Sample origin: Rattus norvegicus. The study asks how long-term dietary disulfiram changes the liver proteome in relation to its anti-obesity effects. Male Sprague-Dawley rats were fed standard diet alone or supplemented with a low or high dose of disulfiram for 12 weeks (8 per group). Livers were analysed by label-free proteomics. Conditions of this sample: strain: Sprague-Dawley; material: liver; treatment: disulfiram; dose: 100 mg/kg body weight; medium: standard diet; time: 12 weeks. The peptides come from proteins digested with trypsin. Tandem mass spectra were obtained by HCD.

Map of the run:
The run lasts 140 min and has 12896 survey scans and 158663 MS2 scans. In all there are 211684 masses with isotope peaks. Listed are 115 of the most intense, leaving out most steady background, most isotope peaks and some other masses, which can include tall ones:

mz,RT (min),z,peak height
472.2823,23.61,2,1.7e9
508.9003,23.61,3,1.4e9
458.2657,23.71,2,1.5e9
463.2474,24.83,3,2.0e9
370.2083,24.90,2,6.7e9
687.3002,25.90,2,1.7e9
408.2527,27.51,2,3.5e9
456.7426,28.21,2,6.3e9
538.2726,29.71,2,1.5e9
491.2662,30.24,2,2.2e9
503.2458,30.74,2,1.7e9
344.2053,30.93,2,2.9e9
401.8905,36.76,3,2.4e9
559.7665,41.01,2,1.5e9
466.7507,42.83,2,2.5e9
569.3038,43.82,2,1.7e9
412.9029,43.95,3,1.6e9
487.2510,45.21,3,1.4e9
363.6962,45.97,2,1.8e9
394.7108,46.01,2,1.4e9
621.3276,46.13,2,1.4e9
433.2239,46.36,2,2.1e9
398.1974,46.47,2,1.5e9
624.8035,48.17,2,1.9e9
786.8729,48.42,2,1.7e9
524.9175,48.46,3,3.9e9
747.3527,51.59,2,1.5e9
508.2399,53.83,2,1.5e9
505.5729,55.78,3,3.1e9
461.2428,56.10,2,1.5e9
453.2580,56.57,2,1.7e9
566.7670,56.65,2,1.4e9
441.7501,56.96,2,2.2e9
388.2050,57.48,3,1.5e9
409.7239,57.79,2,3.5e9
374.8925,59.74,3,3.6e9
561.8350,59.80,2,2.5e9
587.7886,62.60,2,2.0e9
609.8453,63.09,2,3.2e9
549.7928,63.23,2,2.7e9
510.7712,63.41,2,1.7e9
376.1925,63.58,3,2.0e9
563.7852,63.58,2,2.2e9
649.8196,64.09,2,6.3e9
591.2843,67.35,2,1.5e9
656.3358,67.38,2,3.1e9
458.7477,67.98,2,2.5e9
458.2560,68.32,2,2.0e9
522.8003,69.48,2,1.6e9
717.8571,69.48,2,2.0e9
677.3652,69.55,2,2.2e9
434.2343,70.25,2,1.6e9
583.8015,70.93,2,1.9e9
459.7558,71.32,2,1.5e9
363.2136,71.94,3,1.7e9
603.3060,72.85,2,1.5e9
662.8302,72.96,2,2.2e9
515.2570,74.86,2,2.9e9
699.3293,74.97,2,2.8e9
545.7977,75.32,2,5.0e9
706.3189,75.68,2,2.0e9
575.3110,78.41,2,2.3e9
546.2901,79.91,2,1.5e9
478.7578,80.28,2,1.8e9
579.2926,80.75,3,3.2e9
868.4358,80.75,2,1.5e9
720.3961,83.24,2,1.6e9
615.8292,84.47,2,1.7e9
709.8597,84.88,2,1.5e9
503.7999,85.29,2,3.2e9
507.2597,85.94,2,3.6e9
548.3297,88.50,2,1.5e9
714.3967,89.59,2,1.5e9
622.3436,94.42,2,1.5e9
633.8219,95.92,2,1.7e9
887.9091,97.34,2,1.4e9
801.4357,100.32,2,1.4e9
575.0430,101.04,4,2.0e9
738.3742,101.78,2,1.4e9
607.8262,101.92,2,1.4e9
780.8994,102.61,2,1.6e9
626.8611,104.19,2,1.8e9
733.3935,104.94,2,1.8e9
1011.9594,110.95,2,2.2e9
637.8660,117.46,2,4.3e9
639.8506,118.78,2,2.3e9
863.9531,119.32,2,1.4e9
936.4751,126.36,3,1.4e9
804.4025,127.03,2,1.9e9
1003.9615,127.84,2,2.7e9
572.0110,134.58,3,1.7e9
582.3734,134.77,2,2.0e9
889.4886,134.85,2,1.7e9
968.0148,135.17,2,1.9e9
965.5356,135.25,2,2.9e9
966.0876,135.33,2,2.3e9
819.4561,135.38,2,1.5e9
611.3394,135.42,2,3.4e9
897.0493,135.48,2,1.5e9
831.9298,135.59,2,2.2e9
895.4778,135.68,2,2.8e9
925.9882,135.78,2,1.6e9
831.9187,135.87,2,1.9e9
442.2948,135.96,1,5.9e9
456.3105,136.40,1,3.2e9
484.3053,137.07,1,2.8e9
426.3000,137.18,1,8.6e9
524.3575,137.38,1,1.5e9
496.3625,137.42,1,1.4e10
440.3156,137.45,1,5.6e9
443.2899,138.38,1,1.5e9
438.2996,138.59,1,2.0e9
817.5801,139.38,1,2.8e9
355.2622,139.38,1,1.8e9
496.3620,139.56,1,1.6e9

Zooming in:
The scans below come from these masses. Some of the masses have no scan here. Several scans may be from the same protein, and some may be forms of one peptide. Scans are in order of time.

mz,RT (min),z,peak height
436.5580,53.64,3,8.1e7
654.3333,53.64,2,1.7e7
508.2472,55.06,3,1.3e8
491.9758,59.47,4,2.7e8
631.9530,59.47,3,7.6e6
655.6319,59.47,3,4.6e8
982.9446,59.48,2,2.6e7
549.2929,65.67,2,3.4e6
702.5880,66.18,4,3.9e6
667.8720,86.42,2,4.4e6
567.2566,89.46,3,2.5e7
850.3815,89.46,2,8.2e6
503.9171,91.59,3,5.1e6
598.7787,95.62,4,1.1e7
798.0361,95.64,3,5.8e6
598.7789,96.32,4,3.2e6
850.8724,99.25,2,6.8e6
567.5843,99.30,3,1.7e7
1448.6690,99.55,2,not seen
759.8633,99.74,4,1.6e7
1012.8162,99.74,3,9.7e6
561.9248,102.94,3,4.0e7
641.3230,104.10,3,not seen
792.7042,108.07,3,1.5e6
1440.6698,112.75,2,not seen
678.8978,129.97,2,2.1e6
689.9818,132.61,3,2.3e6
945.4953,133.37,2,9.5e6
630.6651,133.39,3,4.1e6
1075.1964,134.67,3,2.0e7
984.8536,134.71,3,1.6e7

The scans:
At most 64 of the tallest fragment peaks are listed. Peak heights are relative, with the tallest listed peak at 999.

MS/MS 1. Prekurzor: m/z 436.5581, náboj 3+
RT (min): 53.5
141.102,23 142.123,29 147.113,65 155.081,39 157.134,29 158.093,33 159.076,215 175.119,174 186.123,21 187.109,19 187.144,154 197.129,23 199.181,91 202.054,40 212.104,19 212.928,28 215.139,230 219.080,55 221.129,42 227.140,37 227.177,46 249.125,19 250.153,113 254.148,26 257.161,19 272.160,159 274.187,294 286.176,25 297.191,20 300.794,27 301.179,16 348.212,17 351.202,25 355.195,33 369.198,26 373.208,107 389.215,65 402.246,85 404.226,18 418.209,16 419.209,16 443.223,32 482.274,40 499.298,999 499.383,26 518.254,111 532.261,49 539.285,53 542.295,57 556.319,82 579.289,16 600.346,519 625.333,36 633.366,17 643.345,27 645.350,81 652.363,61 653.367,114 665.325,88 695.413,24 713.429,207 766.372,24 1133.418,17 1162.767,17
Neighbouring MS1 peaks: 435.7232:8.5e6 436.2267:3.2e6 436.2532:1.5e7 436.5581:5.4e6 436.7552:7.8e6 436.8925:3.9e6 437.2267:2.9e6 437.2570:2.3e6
Candidates:
* AGKGEVTFEDVR (confidence 0.99)
Protein: Electrogenic aspartate/glutamate antiporter SLC25A13, mitochondrial (Slc25a13, F1LZW6)
Annotated peaks: 158.093 (y1-NH3) | 175.119 (y1) | 257.161 (b3) | 274.187 (y2) | 389.215 (y3) | 443.223 (b5) | 518.254 (y4) | 542.295 (b6) | 625.333 (b7-H2O) | 643.345 (b7) | 665.325 (y5) | 766.372 (y6)
Probably mixed in: SAITPGGLR [z=2] - 159.076 (b2) | 272.160 (b3) | 373.208 (b4) | 402.246 (y4) | 499.298 (y5) | 600.346 (y6) | 713.429 (y7)

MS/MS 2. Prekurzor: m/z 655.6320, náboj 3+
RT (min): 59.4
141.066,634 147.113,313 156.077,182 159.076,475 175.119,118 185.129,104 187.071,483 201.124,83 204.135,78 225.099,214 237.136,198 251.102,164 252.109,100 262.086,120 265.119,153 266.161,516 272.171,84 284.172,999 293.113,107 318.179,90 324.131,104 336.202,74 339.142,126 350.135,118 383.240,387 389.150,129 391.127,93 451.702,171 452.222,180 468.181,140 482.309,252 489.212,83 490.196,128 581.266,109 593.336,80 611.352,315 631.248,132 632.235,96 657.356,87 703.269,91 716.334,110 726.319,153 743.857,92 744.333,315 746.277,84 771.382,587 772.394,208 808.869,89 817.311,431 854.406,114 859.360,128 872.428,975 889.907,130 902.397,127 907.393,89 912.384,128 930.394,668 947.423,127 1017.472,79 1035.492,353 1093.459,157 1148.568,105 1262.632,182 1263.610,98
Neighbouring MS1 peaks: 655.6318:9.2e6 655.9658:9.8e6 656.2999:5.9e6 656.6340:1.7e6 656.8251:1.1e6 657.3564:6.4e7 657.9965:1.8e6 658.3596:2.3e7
Candidates:
* ADYESHNLYTC(+57.02)EVVHK (confidence 0.99)
Protein: Ig kappa chain C region, B allele (P01835)
Annotated peaks: 147.113 (y1) | 159.076 (a2) | 187.071 (b2) | 225.099 (SH internal) | 237.136 (VH internal) | 252.109 (HN internal) | 262.086 (TC(+57.02) internal) | 265.119 (YT internal) | 266.161 (y2-H2O) | 284.172 (y2) | 293.113 (YE internal) | 336.202 (VVH internal) | 339.142 (SHN internal) | 350.135 (b3) | 383.240 (y3) | 389.150 (C(+57.02)EV internal) | 391.127 (TC(+57.02)E internal) | 452.222 (SHNL internal) | 468.181 (ESHN internal) | 482.309 (y4) | 490.196 (TC(+57.02)EV internal) | 593.336 (y5-H2O) | 611.352 (y5) | 703.269 (b6) | 743.857 (y12++) | 771.382 (y6) | 817.311 (b7) | 872.428 (y7) | 889.907 (y14++) | 902.397 (a8) | 912.384 (b8-H2O) | 930.394 (b8) | 947.423 (y15++) | 1017.472 (y8-H2O) | 1035.492 (y8) | 1093.459 (b9) | 1148.568 (y9)

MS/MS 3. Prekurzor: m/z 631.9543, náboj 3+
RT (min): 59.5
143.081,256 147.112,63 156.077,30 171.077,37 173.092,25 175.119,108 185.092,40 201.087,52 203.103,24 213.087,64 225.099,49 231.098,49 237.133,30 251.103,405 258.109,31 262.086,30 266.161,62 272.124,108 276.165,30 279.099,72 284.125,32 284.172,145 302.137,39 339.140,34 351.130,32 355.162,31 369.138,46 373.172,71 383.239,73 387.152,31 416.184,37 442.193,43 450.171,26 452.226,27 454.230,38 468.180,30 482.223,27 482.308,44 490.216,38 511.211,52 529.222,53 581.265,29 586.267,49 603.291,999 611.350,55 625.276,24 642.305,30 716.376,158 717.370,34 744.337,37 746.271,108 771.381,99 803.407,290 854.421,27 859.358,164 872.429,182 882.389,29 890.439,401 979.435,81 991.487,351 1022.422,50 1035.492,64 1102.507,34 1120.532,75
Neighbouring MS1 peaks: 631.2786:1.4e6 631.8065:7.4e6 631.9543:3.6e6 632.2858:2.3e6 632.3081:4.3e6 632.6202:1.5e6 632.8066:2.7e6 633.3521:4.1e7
Relative to scan 2, the neutral mass is about 71.03 Da lighter. The two peak together, so the shorter may have broken off the longer in the ion source. The peaks in common include scan 2's y1, y2, y3, y4, y5, y6, y7 and y8. Shifted by that mass: scan 2's b3 to 279.099 (b2 here), b7 to 746.271 (b6 here), b8 to 859.358 (b7 here), b9 to 1022.422 (b8 here).
Candidates:
* DYESHNLYTC(+57.02)EVVHK (confidence 0.99)
Protein: Ig kappa chain C region, B allele (P01835)
Annotated peaks: 147.112 (y1) | 251.103 (a2) | 266.161 (y2-H2O) | 279.099 (b2) | 284.172 (y2) | 339.140 (SHN internal) | 383.239 (y3) | 452.226 (SHNL internal) | 468.180 (ESHN internal) | 482.308 (y4) | 611.350 (y5) | 746.271 (b6) | 771.381 (y6) | 854.421 (y7-H2O) | 859.358 (b7) | 872.429 (y7) | 1022.422 (b8) | 1035.492 (y8)

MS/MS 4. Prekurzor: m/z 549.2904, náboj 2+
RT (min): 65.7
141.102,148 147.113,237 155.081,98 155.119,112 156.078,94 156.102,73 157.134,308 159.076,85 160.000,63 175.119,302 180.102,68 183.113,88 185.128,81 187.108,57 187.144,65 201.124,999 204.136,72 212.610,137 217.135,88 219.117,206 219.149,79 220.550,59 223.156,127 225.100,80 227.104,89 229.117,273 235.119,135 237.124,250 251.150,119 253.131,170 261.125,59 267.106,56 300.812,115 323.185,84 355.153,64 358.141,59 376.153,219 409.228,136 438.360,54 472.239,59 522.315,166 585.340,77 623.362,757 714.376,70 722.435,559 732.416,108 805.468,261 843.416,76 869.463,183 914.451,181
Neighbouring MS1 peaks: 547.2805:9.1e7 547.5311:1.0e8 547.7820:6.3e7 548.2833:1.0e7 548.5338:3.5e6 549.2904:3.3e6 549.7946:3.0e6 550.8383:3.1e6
Candidates:
* DIM(+15.99)VTIRPH (confidence 0.99)
Protein: Electrogenic aspartate/glutamate antiporter SLC25A13, mitochondrial (Slc25a13, F1LZW6)
Annotated peaks: 156.078 (y1) | 201.124 (a2) | 229.117 (b2) | 235.119 (y2-H2O) | 253.131 (y2) | 261.125 (IM(+15.99) internal) | 358.141 (b3-H2O) | 376.153 (b3) | 409.228 (y3) | 522.315 (y4) | 623.362 (y5) | 722.435 (y6) | 805.468 (y7-CH4SO) | 869.463 (y7)

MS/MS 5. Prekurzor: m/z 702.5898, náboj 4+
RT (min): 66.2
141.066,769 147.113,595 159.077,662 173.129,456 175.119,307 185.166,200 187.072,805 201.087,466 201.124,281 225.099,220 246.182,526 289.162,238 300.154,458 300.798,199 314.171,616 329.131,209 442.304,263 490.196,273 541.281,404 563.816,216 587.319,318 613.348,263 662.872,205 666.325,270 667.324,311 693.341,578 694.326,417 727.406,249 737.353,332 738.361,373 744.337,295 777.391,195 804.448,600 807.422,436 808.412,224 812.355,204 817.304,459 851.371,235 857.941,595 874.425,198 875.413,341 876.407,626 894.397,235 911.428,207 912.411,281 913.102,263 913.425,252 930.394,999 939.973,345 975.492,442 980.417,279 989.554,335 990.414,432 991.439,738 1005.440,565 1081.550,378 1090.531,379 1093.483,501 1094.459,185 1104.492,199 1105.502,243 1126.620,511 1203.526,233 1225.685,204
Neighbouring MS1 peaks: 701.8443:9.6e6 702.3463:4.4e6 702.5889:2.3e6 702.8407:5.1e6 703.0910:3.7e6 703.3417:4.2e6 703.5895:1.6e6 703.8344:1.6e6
Against scan 2, the neutral mass is about 842.46 Da heavier. The peaks in common include that scan's b2, b7, b8 and y1. Moved by the same mass: scan 2's y2 to 1126.620 (y10 here), y3 to 1225.685 (y11 here).
Candidates:
* ADYESHNLYTC(+57.02)EVVHK(+57.02)TSSSPVVK (confidence 0.70)
* ADYESHNLYTC(+57.02)EVVH(+57.02)KTSSSPVVK (confidence 0.15)
Protein: Ig kappa chain C region, B allele (P01835)
Annotated peaks (best match): 147.113 (y1) | 159.077 (a2) | 173.129 (y3++) | 187.072 (b2) | 246.182 (y2) | 442.304 (y4) | 490.196 (TC(+57.02)EV internal) | 563.816 (y10++) | 613.348 (y11++) | 662.872 (y12++) | 727.406 (y13++) | 804.448 (y8) | 807.422 (y14++) | 817.304 (b7) | 857.941 (y15++) | 874.425 (y22+++) | 930.394 (b8) | 989.554 (y9) | 1126.620 (y10) | 1225.685 (y11)

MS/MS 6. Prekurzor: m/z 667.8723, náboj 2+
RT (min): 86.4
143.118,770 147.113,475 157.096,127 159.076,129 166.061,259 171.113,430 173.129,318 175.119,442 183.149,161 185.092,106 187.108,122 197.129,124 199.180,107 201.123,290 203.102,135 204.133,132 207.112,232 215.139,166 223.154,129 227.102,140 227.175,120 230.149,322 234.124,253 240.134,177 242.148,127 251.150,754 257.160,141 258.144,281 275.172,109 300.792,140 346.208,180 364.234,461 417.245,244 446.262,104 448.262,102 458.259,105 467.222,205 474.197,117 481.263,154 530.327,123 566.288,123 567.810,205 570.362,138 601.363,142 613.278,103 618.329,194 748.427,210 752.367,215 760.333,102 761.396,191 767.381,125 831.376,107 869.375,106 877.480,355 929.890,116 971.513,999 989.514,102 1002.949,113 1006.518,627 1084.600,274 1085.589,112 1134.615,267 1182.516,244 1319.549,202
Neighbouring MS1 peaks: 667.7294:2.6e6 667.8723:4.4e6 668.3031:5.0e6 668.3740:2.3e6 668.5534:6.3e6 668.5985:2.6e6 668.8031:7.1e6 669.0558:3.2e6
Candidates:
* VTKEEFALAAQK (confidence 0.99)
Protein: Electrogenic aspartate/glutamate antiporter SLC25A13, mitochondrial (Slc25a13, F1LZW6)
Annotated peaks: 147.113 (y1) | 173.129 (a2) | 201.123 (b2) | 257.160 (y2-H2O) | 258.144 (y2-NH3) | 275.172 (y2) | 346.208 (y3) | 417.245 (y4) | 458.259 (b4) | 530.327 (y5) | 567.810 (y10++) | 601.363 (y6) | 618.329 (y11++) | 748.427 (y7) | 877.480 (y8) | 971.513 (b9-H2O) | 989.514 (b9) | 1006.518 (y9) | 1134.615 (y10)

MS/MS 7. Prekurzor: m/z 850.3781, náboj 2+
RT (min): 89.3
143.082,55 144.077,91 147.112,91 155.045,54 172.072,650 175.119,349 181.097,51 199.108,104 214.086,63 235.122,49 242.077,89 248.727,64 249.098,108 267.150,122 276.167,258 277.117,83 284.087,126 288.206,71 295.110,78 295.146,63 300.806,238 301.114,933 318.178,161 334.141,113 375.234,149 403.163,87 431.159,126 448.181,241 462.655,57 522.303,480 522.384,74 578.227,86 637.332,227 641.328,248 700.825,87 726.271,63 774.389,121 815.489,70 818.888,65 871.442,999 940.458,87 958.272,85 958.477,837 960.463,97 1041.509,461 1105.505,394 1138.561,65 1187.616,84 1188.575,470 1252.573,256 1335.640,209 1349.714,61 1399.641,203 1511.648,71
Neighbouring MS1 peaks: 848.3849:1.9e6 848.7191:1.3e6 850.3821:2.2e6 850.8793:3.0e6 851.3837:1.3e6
Candidates:
* NGEFFM(+15.99)SPHDFVTR (confidence 0.99)
Protein: Electrogenic aspartate/glutamate antiporter SLC25A13, mitochondrial (Slc25a13, F1LZW6)
Annotated peaks: 144.077 (a2) | 155.045 (b2-NH3) | 172.072 (b2) | 175.119 (y1) | 267.150 (FF-CO internal) | 276.167 (y2) | 277.117 (EF internal) | 284.087 (b3-NH3) | 295.110 (FM(+15.99) internal) | 295.146 (FF internal) | 301.114 (b3) | 334.141 (GEF internal) | 375.234 (y3) | 431.159 (b4-NH3) | 448.181 (b4) | 522.303 (y4) | 578.227 (b5-NH3) | 637.332 (y5) | 774.389 (y6) | 871.442 (y7) | 940.458 (y8-H2O) | 958.477 (y8) | 1041.509 (y9-CH4SO) | 1105.505 (y9) | 1188.575 (y10-CH4SO) | 1252.573 (y10) | 1335.640 (y11-CH4SO) | 1399.641 (y11) | 1511.648 (y12-NH3)

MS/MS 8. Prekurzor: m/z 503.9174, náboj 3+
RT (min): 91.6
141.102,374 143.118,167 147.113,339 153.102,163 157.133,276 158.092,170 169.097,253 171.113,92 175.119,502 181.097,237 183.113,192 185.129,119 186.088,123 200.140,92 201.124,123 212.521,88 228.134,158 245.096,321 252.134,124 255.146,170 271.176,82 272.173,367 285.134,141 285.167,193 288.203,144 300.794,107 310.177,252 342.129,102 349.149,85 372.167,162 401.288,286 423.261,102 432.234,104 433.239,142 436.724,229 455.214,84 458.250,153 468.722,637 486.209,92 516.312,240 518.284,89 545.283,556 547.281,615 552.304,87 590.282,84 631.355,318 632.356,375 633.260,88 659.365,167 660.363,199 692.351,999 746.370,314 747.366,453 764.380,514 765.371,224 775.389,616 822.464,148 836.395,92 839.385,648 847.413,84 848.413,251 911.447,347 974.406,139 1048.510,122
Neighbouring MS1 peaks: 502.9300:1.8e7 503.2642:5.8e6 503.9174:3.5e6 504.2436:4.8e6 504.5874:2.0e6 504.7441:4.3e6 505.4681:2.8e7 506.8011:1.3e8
Candidates:
* INAYHFPDELYK (confidence 0.99)
Protein: Ufm1-specific protease 2 (Ufsp2, Q5XIB4)
Annotated peaks: 147.113 (y1) | 200.140 (a2) | 228.134 (b2) | 271.176 (a3) | 310.177 (y2) | 423.261 (y3) | 552.304 (y4) | 746.370 (b6) | 747.366 (y6-NH3) | 764.380 (y6) | 911.447 (y7) | 1048.510 (y8)
Probably mixed in: RQFNLTDDDLLR [z=3] - 175.119 (y1) | 285.167 (b2) | 288.203 (y2) | 401.288 (y3) | 432.234 (b3) | 516.312 (y4) | 659.365 (b5) | 847.413 (y7)

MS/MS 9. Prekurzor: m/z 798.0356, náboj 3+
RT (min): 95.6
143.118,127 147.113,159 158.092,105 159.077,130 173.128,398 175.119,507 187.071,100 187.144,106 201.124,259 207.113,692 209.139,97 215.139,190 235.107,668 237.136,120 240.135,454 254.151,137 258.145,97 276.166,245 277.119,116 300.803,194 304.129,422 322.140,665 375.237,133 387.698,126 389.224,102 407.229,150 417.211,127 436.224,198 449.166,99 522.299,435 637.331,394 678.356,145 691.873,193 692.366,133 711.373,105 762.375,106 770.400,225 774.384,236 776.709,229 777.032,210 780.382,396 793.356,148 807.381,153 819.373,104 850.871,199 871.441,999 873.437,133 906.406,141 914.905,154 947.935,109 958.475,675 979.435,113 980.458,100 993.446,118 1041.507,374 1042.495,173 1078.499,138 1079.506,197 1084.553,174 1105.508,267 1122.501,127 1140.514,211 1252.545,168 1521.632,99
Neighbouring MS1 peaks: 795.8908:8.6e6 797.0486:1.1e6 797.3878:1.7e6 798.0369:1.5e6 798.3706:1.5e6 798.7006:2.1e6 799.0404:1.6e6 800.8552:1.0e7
Against scan 7, the neutral mass is about 692.34 Da heavier. Recurring here: scan 7's y2, y3, y4, y5, y6, y7, y8 and y9. Moved by the same mass: scan 7's b3 to 993.446 (b9 here), b4 to 1140.514 (b10 here).
Candidates:
* YASIEKN(+0.98)GEFFM(+15.99)SPHDFVTR (confidence 0.99)
Protein: Electrogenic aspartate/glutamate antiporter SLC25A13, mitochondrial (Slc25a13, F1LZW6)
Annotated peaks: 158.092 (y1-NH3) | 159.077 (AS internal) | 173.128 (SI-CO internal) | 175.119 (y1) | 187.071 (GE internal) | 201.124 (SI internal) | 207.113 (a2) | 235.107 (b2) | 240.135 (EK-H2O internal) | 258.145 (EK internal) | 276.166 (y2) | 277.119 (EF internal) | 304.129 (b3-H2O) | 322.140 (b3) | 375.237 (y3) | 387.698 (y6++) | 417.211 (b4-H2O) | 436.224 (y7++) | 449.166 (N(+0.98)GEF internal) | 522.299 (y4) | 637.331 (y5) | 692.366 (b6) | 774.384 (y6) | 793.356 (y13++) | 807.381 (b7) | 850.871 (y14++) | 871.441 (y7) | 906.406 (y15-NH3++) | 914.905 (y15++) | 958.475 (y8) | 979.435 (y16++) | 993.446 (b9) | 1041.507 (y9-CH4SO) | 1079.506 (y18++) | 1105.508 (y9) | 1122.501 (b10-H2O) | 1140.514 (b10) | 1521.632 (b13)

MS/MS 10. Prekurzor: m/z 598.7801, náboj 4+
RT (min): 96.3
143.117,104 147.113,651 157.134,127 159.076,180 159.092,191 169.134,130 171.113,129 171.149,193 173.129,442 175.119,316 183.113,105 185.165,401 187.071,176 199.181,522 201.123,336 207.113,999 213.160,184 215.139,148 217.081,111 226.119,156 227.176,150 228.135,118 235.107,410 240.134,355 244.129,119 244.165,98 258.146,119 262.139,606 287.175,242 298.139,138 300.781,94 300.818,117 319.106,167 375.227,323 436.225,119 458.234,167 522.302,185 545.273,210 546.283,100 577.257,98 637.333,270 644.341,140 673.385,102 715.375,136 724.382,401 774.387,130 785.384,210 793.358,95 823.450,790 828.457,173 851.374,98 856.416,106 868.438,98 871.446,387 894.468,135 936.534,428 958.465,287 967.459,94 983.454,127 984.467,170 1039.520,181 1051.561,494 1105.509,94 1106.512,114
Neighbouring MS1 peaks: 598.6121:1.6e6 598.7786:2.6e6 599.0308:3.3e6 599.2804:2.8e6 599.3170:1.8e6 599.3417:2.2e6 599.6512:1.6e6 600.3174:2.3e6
The same neutral mass as scan 9, at another charge. Shared peaks include scan 9's y4, y5, y6, y7, y7++, y8, y9 and y13++.
Candidates:
* YASIEKN(+0.98)GEFFM(+15.99)SPHDFVTR (confidence 0.85)
* YASIEKNGEFFM(+15.99)SPHDFVTR isolated at M+1 (confidence 0.05)
Protein: Electrogenic aspartate/glutamate antiporter SLC25A13, mitochondrial (Slc25a13, F1LZW6)
Annotated peaks (best match): 175.119 (y1) | 207.113 (a2) | 235.107 (b2) | 436.225 (y7++) | 522.302 (y4) | 637.333 (y5) | 774.387 (y6) | 793.358 (y13++) | 871.446 (y7) | 958.465 (y8) | 1105.509 (y9) | 1106.512 (y19-NH3++)

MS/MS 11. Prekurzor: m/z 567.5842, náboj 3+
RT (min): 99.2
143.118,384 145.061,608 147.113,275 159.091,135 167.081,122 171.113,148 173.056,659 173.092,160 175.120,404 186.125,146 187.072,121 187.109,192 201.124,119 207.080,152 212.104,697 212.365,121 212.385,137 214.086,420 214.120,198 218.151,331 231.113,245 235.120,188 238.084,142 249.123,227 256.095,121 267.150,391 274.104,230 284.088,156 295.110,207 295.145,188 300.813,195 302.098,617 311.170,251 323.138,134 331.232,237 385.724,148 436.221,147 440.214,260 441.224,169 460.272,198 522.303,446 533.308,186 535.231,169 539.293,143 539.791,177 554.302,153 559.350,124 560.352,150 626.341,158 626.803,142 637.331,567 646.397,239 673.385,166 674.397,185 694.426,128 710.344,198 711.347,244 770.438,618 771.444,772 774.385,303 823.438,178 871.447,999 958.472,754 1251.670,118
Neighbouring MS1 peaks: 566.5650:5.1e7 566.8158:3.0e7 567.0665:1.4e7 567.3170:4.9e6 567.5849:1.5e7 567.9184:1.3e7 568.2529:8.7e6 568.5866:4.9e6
Against scan 7, the neutral mass is about 0.99 Da heavier. The peaks in common include that scan's y1, y4, y5, y6, y7 and y8. Moved by the same mass: scan 7's b2 to 173.056, b3 to 302.098.
Candidates:
* N(+0.98)GEFFM(+15.99)SPHDFVTR (confidence 0.98)
Protein: Electrogenic aspartate/glutamate antiporter SLC25A13, mitochondrial (Slc25a13, F1LZW6)
Annotated peaks: 145.061 (a2) | 173.056 (b2) | 175.120 (y1) | 274.104 (a3) | 284.088 (b3-H2O) | 302.098 (b3) | 436.221 (y7++) | 522.303 (y4) | 626.803 (y10++) | 637.331 (y5) | 774.385 (y6) | 871.447 (y7) | 958.472 (y8)

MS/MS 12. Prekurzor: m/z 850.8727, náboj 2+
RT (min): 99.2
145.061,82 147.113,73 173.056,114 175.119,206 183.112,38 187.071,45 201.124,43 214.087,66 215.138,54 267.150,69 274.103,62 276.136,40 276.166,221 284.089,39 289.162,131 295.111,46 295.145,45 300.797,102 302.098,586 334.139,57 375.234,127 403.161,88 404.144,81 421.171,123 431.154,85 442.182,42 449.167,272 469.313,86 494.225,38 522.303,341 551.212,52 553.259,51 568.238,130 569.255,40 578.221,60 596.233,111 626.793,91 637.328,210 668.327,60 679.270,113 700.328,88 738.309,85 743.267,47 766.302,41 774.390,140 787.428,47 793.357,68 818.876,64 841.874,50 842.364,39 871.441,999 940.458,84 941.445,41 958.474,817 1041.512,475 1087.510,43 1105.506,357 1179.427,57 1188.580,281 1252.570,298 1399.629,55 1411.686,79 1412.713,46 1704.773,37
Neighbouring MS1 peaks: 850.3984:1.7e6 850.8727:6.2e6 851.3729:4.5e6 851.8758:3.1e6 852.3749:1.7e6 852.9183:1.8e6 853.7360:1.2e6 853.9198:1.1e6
Same neutral mass as scan 11, at another charge and at about the same time. The peaks in common include scan 11's b3, y1, y4, y5, y6, y7, y8 and y10++.
Candidates:
* N(+0.98)GEFFM(+15.99)SPHDFVTR (confidence 0.99)
Protein: Electrogenic aspartate/glutamate antiporter SLC25A13, mitochondrial (Slc25a13, F1LZW6)
Annotated peaks: 145.061 (a2) | 173.056 (b2) | 175.119 (y1) | 183.112 (VT-H2O internal) | 187.071 (GE internal) | 201.124 (VT internal) | 267.150 (FF-CO internal) | 274.103 (a3) | 276.166 (y2) | 284.089 (b3-H2O) | 295.111 (FM(+15.99) internal) | 295.145 (FF internal) | 302.098 (b3) | 334.139 (GEF internal) | 375.234 (y3) | 421.171 (a4) | 431.154 (b4-H2O) | 442.182 (FFM(+15.99) internal) | 449.167 (b4) | 522.303 (y4) | 553.259 (y9++) | 568.238 (a5) | 578.221 (b5-H2O) | 596.233 (b5) | 626.793 (y10++) | 637.328 (y5) | 668.327 (y11-CH4SO++) | 679.270 (b6-CH4SO) | 700.328 (y11++) | 743.267 (b6) | 766.302 (b7-CH4SO) | 774.390 (y6) | 793.357 (y13++) | 818.876 (precursor-CH4SO++) | 841.874 (precursor-H2O++) | 842.364 (precursor-NH3++) | 871.441 (y7) | 940.458 (y8-H2O) | 941.445 (y8-NH3) | 958.474 (y8) | 1041.512 (y9-CH4SO) | 1087.510 (y9-H2O) | 1105.506 (y9) | 1179.427 (b10) | 1188.580 (y10-CH4SO) | 1252.570 (y10) | 1399.629 (y11)

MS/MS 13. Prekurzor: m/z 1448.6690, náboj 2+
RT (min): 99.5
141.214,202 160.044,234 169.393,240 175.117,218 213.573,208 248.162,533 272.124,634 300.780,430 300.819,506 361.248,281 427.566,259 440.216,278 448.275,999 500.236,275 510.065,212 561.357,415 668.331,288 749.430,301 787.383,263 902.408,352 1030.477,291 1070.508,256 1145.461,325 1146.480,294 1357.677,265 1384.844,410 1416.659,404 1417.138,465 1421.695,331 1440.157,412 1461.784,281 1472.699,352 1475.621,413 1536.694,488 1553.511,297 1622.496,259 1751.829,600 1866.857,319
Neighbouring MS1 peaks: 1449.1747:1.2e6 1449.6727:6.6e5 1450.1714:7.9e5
Candidates:
* DGVLDSVTDQDSKDSTYSM(+15.99)SSTLSLTK (confidence 0.99)
Protein: Ig kappa chain C region, B allele (P01835)
Annotated peaks: 248.162 (y2) | 272.124 (b3) | 361.248 (y3) | 448.275 (y4) | 500.236 (b5) | 561.357 (y5) | 668.331 (b7-H2O) | 749.430 (y7) | 787.383 (b8) | 902.408 (b9) | 1030.477 (b10) | 1357.677 (y13-CH4SO) | 1416.659 (precursor-CH4SO++) | 1421.695 (y13) | 1440.157 (precursor-NH3++) | 1472.699 (y14-CH4SO) | 1475.621 (b14) | 1536.694 (y14) | 1751.829 (y16) | 1866.857 (y17)

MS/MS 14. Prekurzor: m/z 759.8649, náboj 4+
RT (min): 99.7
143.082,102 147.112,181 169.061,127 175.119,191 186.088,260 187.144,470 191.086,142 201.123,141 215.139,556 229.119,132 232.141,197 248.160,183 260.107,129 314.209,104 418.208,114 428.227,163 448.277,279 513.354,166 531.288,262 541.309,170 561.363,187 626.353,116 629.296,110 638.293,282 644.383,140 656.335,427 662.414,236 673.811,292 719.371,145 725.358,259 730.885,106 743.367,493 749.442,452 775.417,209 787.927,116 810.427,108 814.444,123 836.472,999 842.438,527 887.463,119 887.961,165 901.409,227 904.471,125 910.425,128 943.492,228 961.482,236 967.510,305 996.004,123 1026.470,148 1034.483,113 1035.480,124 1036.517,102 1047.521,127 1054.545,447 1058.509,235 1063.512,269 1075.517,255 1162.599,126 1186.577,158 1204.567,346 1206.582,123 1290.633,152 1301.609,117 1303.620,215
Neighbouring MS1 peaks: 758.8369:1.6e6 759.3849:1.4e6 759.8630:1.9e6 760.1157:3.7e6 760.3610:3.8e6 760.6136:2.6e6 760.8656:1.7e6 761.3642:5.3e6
Against scan 13, this peptide measures about 140.11 Da heavier. Shared peaks include that scan's y2, y4, y5 and y7.
Candidates:
* RDGVLDSVTDQDSKDSTYSMSSTLSLTK (confidence 0.99)
Protein: Ig kappa chain C region, B allele (P01835)
Annotated peaks: 147.112 (y1) | 201.123 (VT internal) | 229.119 (LD internal) | 248.160 (y2) | 428.227 (b4) | 448.277 (y4) | 541.309 (b5) | 561.363 (y5) | 656.335 (b6) | 662.414 (y6) | 725.358 (b7-H2O) | 743.367 (b7) | 749.442 (y7) | 814.444 (a8) | 836.472 (y8) | 842.438 (b8) | 901.409 (b17-H2O++) | 910.425 (b17++) | 943.492 (b9) | 967.510 (y9) | 1026.470 (b19-H2O++) | 1035.480 (b19++) | 1036.517 (y10-H2O) | 1054.545 (y10) | 1058.509 (b10) | 1186.577 (b11) | 1301.609 (b12)
Probably mixed in: TLVENGEMILADGR [z=2] - 175.119 (y1) | 215.139 (b2) | 232.141 (y2) | 314.209 (b3) | 418.208 (y4) | 531.288 (y5) | 775.417 (y7) | 961.482 (y9) | 1075.517 (y10) | 1204.567 (y11)

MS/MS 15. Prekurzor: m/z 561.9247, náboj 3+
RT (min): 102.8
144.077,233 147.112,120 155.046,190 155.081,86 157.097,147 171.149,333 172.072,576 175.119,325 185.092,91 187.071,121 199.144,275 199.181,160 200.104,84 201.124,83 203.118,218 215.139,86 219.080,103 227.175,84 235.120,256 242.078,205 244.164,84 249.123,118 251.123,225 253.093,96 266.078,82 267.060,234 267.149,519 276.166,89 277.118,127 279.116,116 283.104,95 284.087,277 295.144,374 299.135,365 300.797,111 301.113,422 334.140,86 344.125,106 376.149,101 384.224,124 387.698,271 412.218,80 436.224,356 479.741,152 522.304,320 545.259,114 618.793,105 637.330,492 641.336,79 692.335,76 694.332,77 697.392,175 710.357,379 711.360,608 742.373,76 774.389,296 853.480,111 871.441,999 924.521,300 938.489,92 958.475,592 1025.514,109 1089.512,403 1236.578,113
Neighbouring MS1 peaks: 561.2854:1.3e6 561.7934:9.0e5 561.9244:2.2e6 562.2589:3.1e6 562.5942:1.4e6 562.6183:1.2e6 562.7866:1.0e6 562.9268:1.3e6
Against scan 7, this peptide measures about 15.99 Da lighter. Recurring here: scan 7's b3, y1, y2, y4, y5, y6, y7 and y8. Shifted by that mass: that scan's y9 to 1089.512, y10 to 1236.578.
Candidates:
* NGEFFMSPHDFVTR (confidence 0.99)
Protein: Electrogenic aspartate/glutamate antiporter SLC25A13, mitochondrial (Slc25a13, F1LZW6)
Annotated peaks: 144.077 (a2) | 155.046 (b2-NH3) | 157.097 (SP-CO internal) | 172.072 (b2) | 175.119 (y1) | 185.092 (SP internal) | 187.071 (GE internal) | 201.124 (VT internal) | 219.080 (MS internal) | 235.120 (PH internal) | 249.123 (EF-CO internal) | 251.123 (FM-CO internal) | 253.093 (HD internal) | 267.149 (FF-CO internal) | 276.166 (y2) | 277.118 (EF internal) | 279.116 (FM internal) | 283.104 (b3-H2O) | 284.087 (b3-NH3) | 295.144 (FF internal) | 301.113 (b3) | 334.140 (GEF internal) | 387.698 (y6++) | 436.224 (y7++) | 479.741 (y8++) | 522.304 (y4) | 545.259 (y9++) | 618.793 (y10++) | 637.330 (y5) | 692.335 (y11++) | 774.389 (y6) | 871.441 (y7) | 958.475 (y8) | 1089.512 (y9) | 1236.578 (y10)

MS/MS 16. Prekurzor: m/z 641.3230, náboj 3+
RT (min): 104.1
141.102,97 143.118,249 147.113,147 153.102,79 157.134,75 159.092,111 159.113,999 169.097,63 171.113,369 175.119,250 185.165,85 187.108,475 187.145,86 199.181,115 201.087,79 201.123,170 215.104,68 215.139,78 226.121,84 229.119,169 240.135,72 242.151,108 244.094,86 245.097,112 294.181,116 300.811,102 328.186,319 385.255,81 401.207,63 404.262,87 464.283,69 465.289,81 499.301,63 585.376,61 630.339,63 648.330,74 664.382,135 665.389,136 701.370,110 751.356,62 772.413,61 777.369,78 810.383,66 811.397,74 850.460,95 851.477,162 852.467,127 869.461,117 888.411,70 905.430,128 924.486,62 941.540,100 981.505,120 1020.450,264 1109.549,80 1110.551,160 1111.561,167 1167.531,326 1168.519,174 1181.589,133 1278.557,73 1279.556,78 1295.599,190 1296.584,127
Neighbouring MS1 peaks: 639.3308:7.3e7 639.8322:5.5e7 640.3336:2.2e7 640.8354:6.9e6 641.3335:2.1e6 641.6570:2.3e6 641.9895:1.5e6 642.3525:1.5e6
Candidates:
* SVVDLIQFDQEEDTKR (confidence 0.99)
Protein: Ufm1-specific protease 2 (Ufsp2, Q5XIB4)
Annotated peaks: 159.113 (a2) | 169.097 (b2-H2O) | 175.119 (y1) | 187.108 (b2) | 328.186 (VDL internal) | 401.207 (b4) | 404.262 (y3) | 648.330 (y5) | 777.369 (y6) | 810.383 (y13-NH3++) | 888.411 (y7-NH3) | 905.430 (y7) | 1020.450 (y8) | 1167.531 (y9) | 1278.557 (y10-NH3) | 1279.556 (y10-NH3 M+1) | 1295.599 (y10)

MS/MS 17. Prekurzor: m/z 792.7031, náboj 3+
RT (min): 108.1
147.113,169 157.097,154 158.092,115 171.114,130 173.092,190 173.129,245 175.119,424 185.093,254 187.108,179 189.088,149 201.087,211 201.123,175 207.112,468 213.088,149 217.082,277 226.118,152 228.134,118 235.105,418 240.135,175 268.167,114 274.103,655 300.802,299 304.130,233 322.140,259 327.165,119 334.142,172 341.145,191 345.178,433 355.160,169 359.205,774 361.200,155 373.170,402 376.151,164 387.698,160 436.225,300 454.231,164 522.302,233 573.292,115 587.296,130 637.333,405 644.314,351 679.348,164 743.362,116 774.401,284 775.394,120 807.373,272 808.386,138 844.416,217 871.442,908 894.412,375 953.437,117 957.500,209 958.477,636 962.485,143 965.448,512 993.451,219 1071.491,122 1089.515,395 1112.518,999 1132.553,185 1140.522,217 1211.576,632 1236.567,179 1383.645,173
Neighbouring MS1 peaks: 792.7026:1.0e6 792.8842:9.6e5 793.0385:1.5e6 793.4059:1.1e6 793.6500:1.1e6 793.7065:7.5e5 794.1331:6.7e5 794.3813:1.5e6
Against scan 9, the neutral mass is about 16.00 Da lighter. The peaks in common include that scan's y1, y4, y5, y6, y6++, y7, y7++ and y8. Shifted by that mass, divided by the ion's charge: that scan's y9 to 1089.515, y18++ to 1071.491.
Candidates:
* YASIEKN(+0.98)GEFFMSPHDFVTR (confidence 0.90)
Protein: Electrogenic aspartate/glutamate antiporter SLC25A13, mitochondrial (Slc25a13, F1LZW6)
Annotated peaks: 158.092 (y1-NH3) | 175.119 (y1) | 207.112 (a2) | 235.105 (b2) | 304.130 (b3-H2O) | 322.140 (b3) | 334.142 (GEF internal) | 355.160 (EKN(+0.98)-H2O internal) | 373.170 (EKN(+0.98) internal) | 387.698 (y6++) | 436.225 (y7++) | 522.302 (y4) | 637.333 (y5) | 774.401 (y6) | 807.373 (b7) | 871.442 (y7) | 958.477 (y8) | 993.451 (b9) | 1071.491 (y18++) | 1089.515 (y9) | 1140.522 (b10) | 1236.567 (y10) | 1383.645 (y11)

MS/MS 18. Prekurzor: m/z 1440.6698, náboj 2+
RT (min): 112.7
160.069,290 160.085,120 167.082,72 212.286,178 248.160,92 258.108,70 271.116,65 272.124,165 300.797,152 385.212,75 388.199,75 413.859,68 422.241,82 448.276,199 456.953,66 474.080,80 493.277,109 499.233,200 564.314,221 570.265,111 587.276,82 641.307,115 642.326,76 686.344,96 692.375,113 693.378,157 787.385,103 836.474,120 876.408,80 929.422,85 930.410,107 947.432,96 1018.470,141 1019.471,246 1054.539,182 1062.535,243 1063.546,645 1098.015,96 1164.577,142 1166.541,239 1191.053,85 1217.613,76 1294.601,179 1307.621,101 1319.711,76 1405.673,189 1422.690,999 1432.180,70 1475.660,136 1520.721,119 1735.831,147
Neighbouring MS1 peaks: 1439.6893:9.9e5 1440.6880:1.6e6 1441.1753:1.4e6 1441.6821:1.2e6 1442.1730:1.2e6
Against scan 13, the neutral mass is about 16.00 Da lighter. The peaks in common include that scan's b3, b8, y2 and y4. Shifted by that mass: that scan's y13 to 1405.673, y14 to 1520.721, y16 to 1735.831.
Candidates:
* DGVLDSVTDQDSKDSTYSMSSTLSLTK (confidence 0.99)
Protein: Ig kappa chain C region, B allele (P01835)
Annotated peaks: 248.160 (y2) | 272.124 (b3) | 385.212 (b4) | 448.276 (y4) | 587.276 (b6) | 686.344 (b7) | 787.385 (b8) | 836.474 (y8) | 1054.539 (y10) | 1098.015 (y20++) | 1191.053 (y22++) | 1217.613 (y11) | 1405.673 (y13) | 1432.180 (precursor-NH3++) | 1475.660 (b14) | 1520.721 (y14) | 1735.831 (y16)

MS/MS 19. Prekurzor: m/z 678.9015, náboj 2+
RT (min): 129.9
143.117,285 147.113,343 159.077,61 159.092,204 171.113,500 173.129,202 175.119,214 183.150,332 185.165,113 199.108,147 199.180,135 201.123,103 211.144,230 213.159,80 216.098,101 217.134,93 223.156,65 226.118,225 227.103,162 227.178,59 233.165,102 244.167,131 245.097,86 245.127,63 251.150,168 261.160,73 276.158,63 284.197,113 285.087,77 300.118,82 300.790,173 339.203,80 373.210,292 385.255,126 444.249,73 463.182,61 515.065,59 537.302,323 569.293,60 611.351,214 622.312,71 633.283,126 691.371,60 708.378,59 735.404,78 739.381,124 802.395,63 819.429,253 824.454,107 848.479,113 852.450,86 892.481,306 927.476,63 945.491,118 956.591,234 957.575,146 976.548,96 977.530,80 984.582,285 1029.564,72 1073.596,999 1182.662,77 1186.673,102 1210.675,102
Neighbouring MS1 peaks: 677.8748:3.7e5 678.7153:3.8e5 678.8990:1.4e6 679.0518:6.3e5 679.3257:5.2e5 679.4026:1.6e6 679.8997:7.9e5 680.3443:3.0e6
Candidates: unknown

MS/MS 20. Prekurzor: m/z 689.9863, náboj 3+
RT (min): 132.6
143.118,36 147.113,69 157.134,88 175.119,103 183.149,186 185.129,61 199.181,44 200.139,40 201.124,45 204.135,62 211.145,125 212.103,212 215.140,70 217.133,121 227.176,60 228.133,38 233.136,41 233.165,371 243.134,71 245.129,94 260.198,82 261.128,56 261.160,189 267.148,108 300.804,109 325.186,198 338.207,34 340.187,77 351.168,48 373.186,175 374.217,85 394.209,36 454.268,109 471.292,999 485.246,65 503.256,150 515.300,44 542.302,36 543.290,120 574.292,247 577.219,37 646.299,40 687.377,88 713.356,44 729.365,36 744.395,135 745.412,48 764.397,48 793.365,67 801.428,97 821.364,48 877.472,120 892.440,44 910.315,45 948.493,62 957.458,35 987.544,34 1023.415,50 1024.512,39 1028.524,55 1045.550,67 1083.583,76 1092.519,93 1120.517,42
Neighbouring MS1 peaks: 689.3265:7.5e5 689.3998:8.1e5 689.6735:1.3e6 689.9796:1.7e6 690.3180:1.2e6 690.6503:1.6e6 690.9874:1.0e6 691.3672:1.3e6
Candidates:
* IAPLEEGM(+15.99)LPFNLAEAQR plus an iron(III) ion in place of three protons (+52.911 Da), site not determined (confidence 0.90)
Protein: Electrogenic aspartate/glutamate antiporter SLC25A13, mitochondrial (Slc25a13, F1LZW6)
Annotated peaks: 157.134 (a2) | 175.119 (y1) | 185.129 (b2) | 374.217 (y3) | 485.246 (y4-H2O) | 503.256 (y4) | 543.290 (PFNLA internal) | 574.292 (y5) | 577.219 (b5) | 687.377 (y6) | 801.428 (y7) | 910.315 (b8) | 948.493 (y8) | 1023.415 (b9) | 1028.524 (y9-NH3) | 1045.550 (y9)

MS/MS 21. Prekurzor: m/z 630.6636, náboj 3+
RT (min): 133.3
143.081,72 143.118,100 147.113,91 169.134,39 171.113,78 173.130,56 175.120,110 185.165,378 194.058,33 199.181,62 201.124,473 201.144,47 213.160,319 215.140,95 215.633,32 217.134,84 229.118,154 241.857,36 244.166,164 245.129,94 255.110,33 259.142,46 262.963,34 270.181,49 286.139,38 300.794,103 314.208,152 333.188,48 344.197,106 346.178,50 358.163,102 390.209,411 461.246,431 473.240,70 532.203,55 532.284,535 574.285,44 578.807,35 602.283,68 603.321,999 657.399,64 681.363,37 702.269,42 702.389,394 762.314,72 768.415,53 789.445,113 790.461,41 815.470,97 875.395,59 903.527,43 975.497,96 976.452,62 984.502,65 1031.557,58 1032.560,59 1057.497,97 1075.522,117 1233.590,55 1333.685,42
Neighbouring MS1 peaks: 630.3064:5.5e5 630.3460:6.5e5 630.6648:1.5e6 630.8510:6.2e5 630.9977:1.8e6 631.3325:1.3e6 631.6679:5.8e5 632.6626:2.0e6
Candidates:
* VLTPFVEEC(+57.02)LVAAAGGTR (confidence 0.99)
Protein: Electrogenic aspartate/glutamate antiporter SLC25A13, mitochondrial (Slc25a13, F1LZW6)
Annotated peaks: 143.081 (AA internal) | 143.118 (VA-CO internal) | 171.113 (VA internal) | 175.120 (y1) | 185.165 (a2) | 201.124 (VE-CO internal) | 213.160 (b2) | 215.140 (LT internal) | 217.134 (PF-CO internal) | 229.118 (VE internal) | 245.129 (PF internal) | 259.142 (y2-NH3) | 314.208 (b3) | 333.188 (y3) | 344.197 (PFV internal) | 346.178 (TPF internal) | 358.163 (VEE internal) | 390.209 (y4) | 461.246 (y5) | 473.240 (PFVE internal) | 532.203 (EEC(+57.02)L internal) | 532.284 (y6) | 602.283 (PFVEE internal) | 603.321 (y7) | 657.399 (b6) | 702.389 (y8) | 762.314 (PFVEEC(+57.02) internal) | 815.470 (y9) | 975.497 (y10) | 1057.497 (b9-H2O) | 1075.522 (b9) | 1233.590 (y12)

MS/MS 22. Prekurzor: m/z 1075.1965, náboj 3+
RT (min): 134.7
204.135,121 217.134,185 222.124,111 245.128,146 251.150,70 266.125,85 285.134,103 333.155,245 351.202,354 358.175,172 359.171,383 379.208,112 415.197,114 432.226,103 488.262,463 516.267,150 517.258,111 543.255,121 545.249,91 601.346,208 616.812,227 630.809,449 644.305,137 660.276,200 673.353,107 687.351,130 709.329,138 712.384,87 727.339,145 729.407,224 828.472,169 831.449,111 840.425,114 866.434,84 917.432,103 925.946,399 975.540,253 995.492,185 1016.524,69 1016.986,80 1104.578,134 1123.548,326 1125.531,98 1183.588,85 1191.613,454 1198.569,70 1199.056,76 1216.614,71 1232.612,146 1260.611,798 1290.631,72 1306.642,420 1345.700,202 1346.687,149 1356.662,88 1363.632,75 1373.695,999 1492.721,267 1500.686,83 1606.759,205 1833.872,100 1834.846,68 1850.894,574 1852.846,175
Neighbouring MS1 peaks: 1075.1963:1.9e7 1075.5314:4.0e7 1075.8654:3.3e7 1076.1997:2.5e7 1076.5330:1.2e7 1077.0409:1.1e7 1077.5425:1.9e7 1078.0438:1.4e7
Candidates:
* (-17.03)-QVFGQTTIHQHIPFNWDSEFVQLHFGK (confidence 0.99)
Protein: Electrogenic aspartate/glutamate antiporter SLC25A13, mitochondrial (Slc25a13, F1LZW6)
Annotated peaks: 204.135 (y2) | 217.134 (PF-CO internal) | 245.128 (PF internal) | 251.150 (IH internal) | 266.125 (HQ internal) | 285.134 (HF internal) | 333.155 (FGQ internal) | 351.202 (y3) | 358.175 (b3) | 359.171 (PFN internal) | 379.208 (IHQ internal) | 415.197 (b4) | 432.226 (VFGQ internal) | 488.262 (y4) | 516.267 (IHQH internal) | 543.255 (b5) | 545.249 (PFNW internal) | 601.346 (y5) | 630.809 (b11++) | 644.305 (b6) | 660.276 (PFNWD internal) | 687.351 (b12++) | 712.384 (y6-NH3) | 727.339 (b7-H2O) | 729.407 (y6) | 828.472 (y7) | 840.425 (b8-H2O) | 866.434 (b15++) | 917.432 (y15-NH3++) | 925.946 (y15++) | 975.540 (y8) | 995.492 (b9) | 1016.986 (b17++) | 1104.578 (y9) | 1123.548 (b10) | 1191.613 (y10) | 1198.569 (b20++) | 1232.612 (a11) | 1260.611 (b11) | 1290.631 (y21++) | 1306.642 (y11) | 1345.700 (a12) | 1356.662 (b12-NH3) | 1373.695 (b12) | 1492.721 (y12) | 1606.759 (y13) | 1833.872 (y15-NH3) | 1850.894 (y15)

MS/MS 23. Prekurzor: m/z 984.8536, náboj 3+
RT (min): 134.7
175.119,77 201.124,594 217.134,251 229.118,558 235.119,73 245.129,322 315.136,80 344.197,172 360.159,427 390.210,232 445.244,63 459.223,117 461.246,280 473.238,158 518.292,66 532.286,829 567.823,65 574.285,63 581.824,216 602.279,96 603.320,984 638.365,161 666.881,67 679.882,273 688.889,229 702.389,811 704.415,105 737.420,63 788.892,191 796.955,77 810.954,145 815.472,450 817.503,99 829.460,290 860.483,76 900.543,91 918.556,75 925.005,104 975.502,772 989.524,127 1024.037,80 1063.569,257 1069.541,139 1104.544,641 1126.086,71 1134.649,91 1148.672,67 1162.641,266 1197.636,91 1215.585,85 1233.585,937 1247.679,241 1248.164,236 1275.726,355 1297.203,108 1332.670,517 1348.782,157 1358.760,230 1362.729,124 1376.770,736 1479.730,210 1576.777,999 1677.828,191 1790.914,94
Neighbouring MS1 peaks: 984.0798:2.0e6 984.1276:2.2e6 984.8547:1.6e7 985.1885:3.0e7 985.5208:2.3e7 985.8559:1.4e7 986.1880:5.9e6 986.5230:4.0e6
Compared with scan 21, the neutral mass is about 1062.57 Da heavier. Shared peaks include scan 21's y4, y5, y6, y7, y8, y9, y10 and y12. Moved by the same mass: scan 21's b2 to 1275.726 (b11 here), b3 to 1376.770 (b12 here).
Candidates:
* DIMVTIRPHVLTPFVEEC(+57.02)LVAAAGGTR (confidence 0.99)
Protein: Electrogenic aspartate/glutamate antiporter SLC25A13, mitochondrial (Slc25a13, F1LZW6)
Annotated peaks: 175.119 (y1) | 201.124 (a2) | 217.134 (PF-CO internal) | 229.118 (b2) | 235.119 (PH internal) | 245.129 (PF internal) | 344.197 (PFV internal) | 360.159 (b3) | 390.210 (y4) | 445.244 (TPFV internal) | 459.223 (b4) | 461.246 (y5) | 473.238 (PFVE internal) | 532.286 (y6) | 581.824 (b10++) | 602.279 (PFVEE internal) | 603.320 (y7) | 638.365 (b11++) | 679.882 (b12-H2O++) | 688.889 (b12++) | 702.389 (y8) | 737.420 (b13++) | 788.892 (y15++) | 810.954 (b14++) | 815.472 (y9) | 829.460 (b7) | 860.483 (b15++) | 925.005 (b16++) | 975.502 (y10) | 989.524 (b17++) | 1063.569 (b9) | 1069.541 (b18++) | 1104.544 (y11) | 1126.086 (b19++) | 1134.649 (a10) | 1162.641 (b10) | 1215.585 (y12-H2O) | 1233.585 (y12) | 1275.726 (b11) | 1297.203 (y24++) | 1348.782 (a12) | 1358.760 (b12-H2O) | 1362.729 (y25++) | 1376.770 (b12) | 1479.730 (y14) | 1576.777 (y15) | 1677.828 (y16) | 1790.914 (y17)

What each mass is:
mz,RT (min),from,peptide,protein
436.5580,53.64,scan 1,AGKGEVTFEDVR,Slc25a13
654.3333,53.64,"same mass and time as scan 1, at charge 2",AGKGEVTFEDVR,Slc25a13
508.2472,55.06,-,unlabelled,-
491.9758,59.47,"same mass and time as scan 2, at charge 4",ADYESHNLYTC(+57.02)EVVHK,"Ig kappa chain C region, B allele (P01835)"
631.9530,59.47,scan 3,DYESHNLYTC(+57.02)EVVHK,"Ig kappa chain C region, B allele (P01835)"
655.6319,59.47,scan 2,ADYESHNLYTC(+57.02)EVVHK,"Ig kappa chain C region, B allele (P01835)"
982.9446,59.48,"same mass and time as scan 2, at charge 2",ADYESHNLYTC(+57.02)EVVHK,"Ig kappa chain C region, B allele (P01835)"
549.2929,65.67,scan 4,DIM(+15.99)VTIRPH,Slc25a13
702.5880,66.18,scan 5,ADYESHNLYTC(+57.02)EVVHK(+57.02)TSSSPVVK (site uncertain),"Ig kappa chain C region, B allele (P01835)"
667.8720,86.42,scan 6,VTKEEFALAAQK,Slc25a13
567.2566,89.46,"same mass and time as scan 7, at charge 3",NGEFFM(+15.99)SPHDFVTR,Slc25a13
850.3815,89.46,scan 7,NGEFFM(+15.99)SPHDFVTR,Slc25a13
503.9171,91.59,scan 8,INAYHFPDELYK,Ufsp2
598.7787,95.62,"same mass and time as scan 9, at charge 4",YASIEKN(+0.98)GEFFM(+15.99)SPHDFVTR,Slc25a13
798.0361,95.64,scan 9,YASIEKN(+0.98)GEFFM(+15.99)SPHDFVTR,Slc25a13
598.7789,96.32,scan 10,YASIEKN(+0.98)GEFFM(+15.99)SPHDFVTR,Slc25a13
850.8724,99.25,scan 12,N(+0.98)GEFFM(+15.99)SPHDFVTR,Slc25a13
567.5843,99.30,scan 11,N(+0.98)GEFFM(+15.99)SPHDFVTR,Slc25a13
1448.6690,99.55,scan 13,DGVLDSVTDQDSKDSTYSM(+15.99)SSTLSLTK,"Ig kappa chain C region, B allele (P01835)"
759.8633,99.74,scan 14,RDGVLDSVTDQDSKDSTYSMSSTLSLTK,"Ig kappa chain C region, B allele (P01835)"
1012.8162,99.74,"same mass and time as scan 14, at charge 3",RDGVLDSVTDQDSKDSTYSMSSTLSLTK,"Ig kappa chain C region, B allele (P01835)"
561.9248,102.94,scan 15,NGEFFMSPHDFVTR,Slc25a13
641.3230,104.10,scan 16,SVVDLIQFDQEEDTKR,Ufsp2
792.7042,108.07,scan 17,YASIEKN(+0.98)GEFFMSPHDFVTR,Slc25a13
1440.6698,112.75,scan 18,DGVLDSVTDQDSKDSTYSMSSTLSLTK,"Ig kappa chain C region, B allele (P01835)"
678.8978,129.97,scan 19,unlabelled,-
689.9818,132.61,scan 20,IAPLEEGM(+15.99)LPFNLAEAQR with an iron(III) ion in place of three protons (+52.911 Da); the site is not settled,Slc25a13
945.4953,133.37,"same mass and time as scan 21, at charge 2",VLTPFVEEC(+57.02)LVAAAGGTR,Slc25a13
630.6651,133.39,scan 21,VLTPFVEEC(+57.02)LVAAAGGTR,Slc25a13
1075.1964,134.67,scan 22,(-17.03)-QVFGQTTIHQHIPFNWDSEFVQLHFGK,Slc25a13
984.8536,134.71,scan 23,DIMVTIRPHVLTPFVEEC(+57.02)LVAAAGGTR,Slc25a13

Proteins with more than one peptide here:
- Scans 1, 4, 6, 7, 9, 10, 11, 12, 15, 17, 20, 21, 22 and 23: 9 peptides of Electrogenic aspartate/glutamate antiporter SLC25A13, mitochondrial (Slc25a13, F1LZW6). These scans cover residues 24-43, 102-140, 185-211, 249-260 and 293-310 of its 676 residues.
- Scans 2, 3, 5, 13, 14 and 18: 5 peptides of Ig kappa chain C region, B allele (P01835). These scans cover residues 48-99 of its 106 residues.
- Scans 8 and 16: 2 peptides of Ufm1-specific protease 2 (Ufsp2, Q5XIB4). These scans cover residues 75-90 and 238-249 of its 461 residues.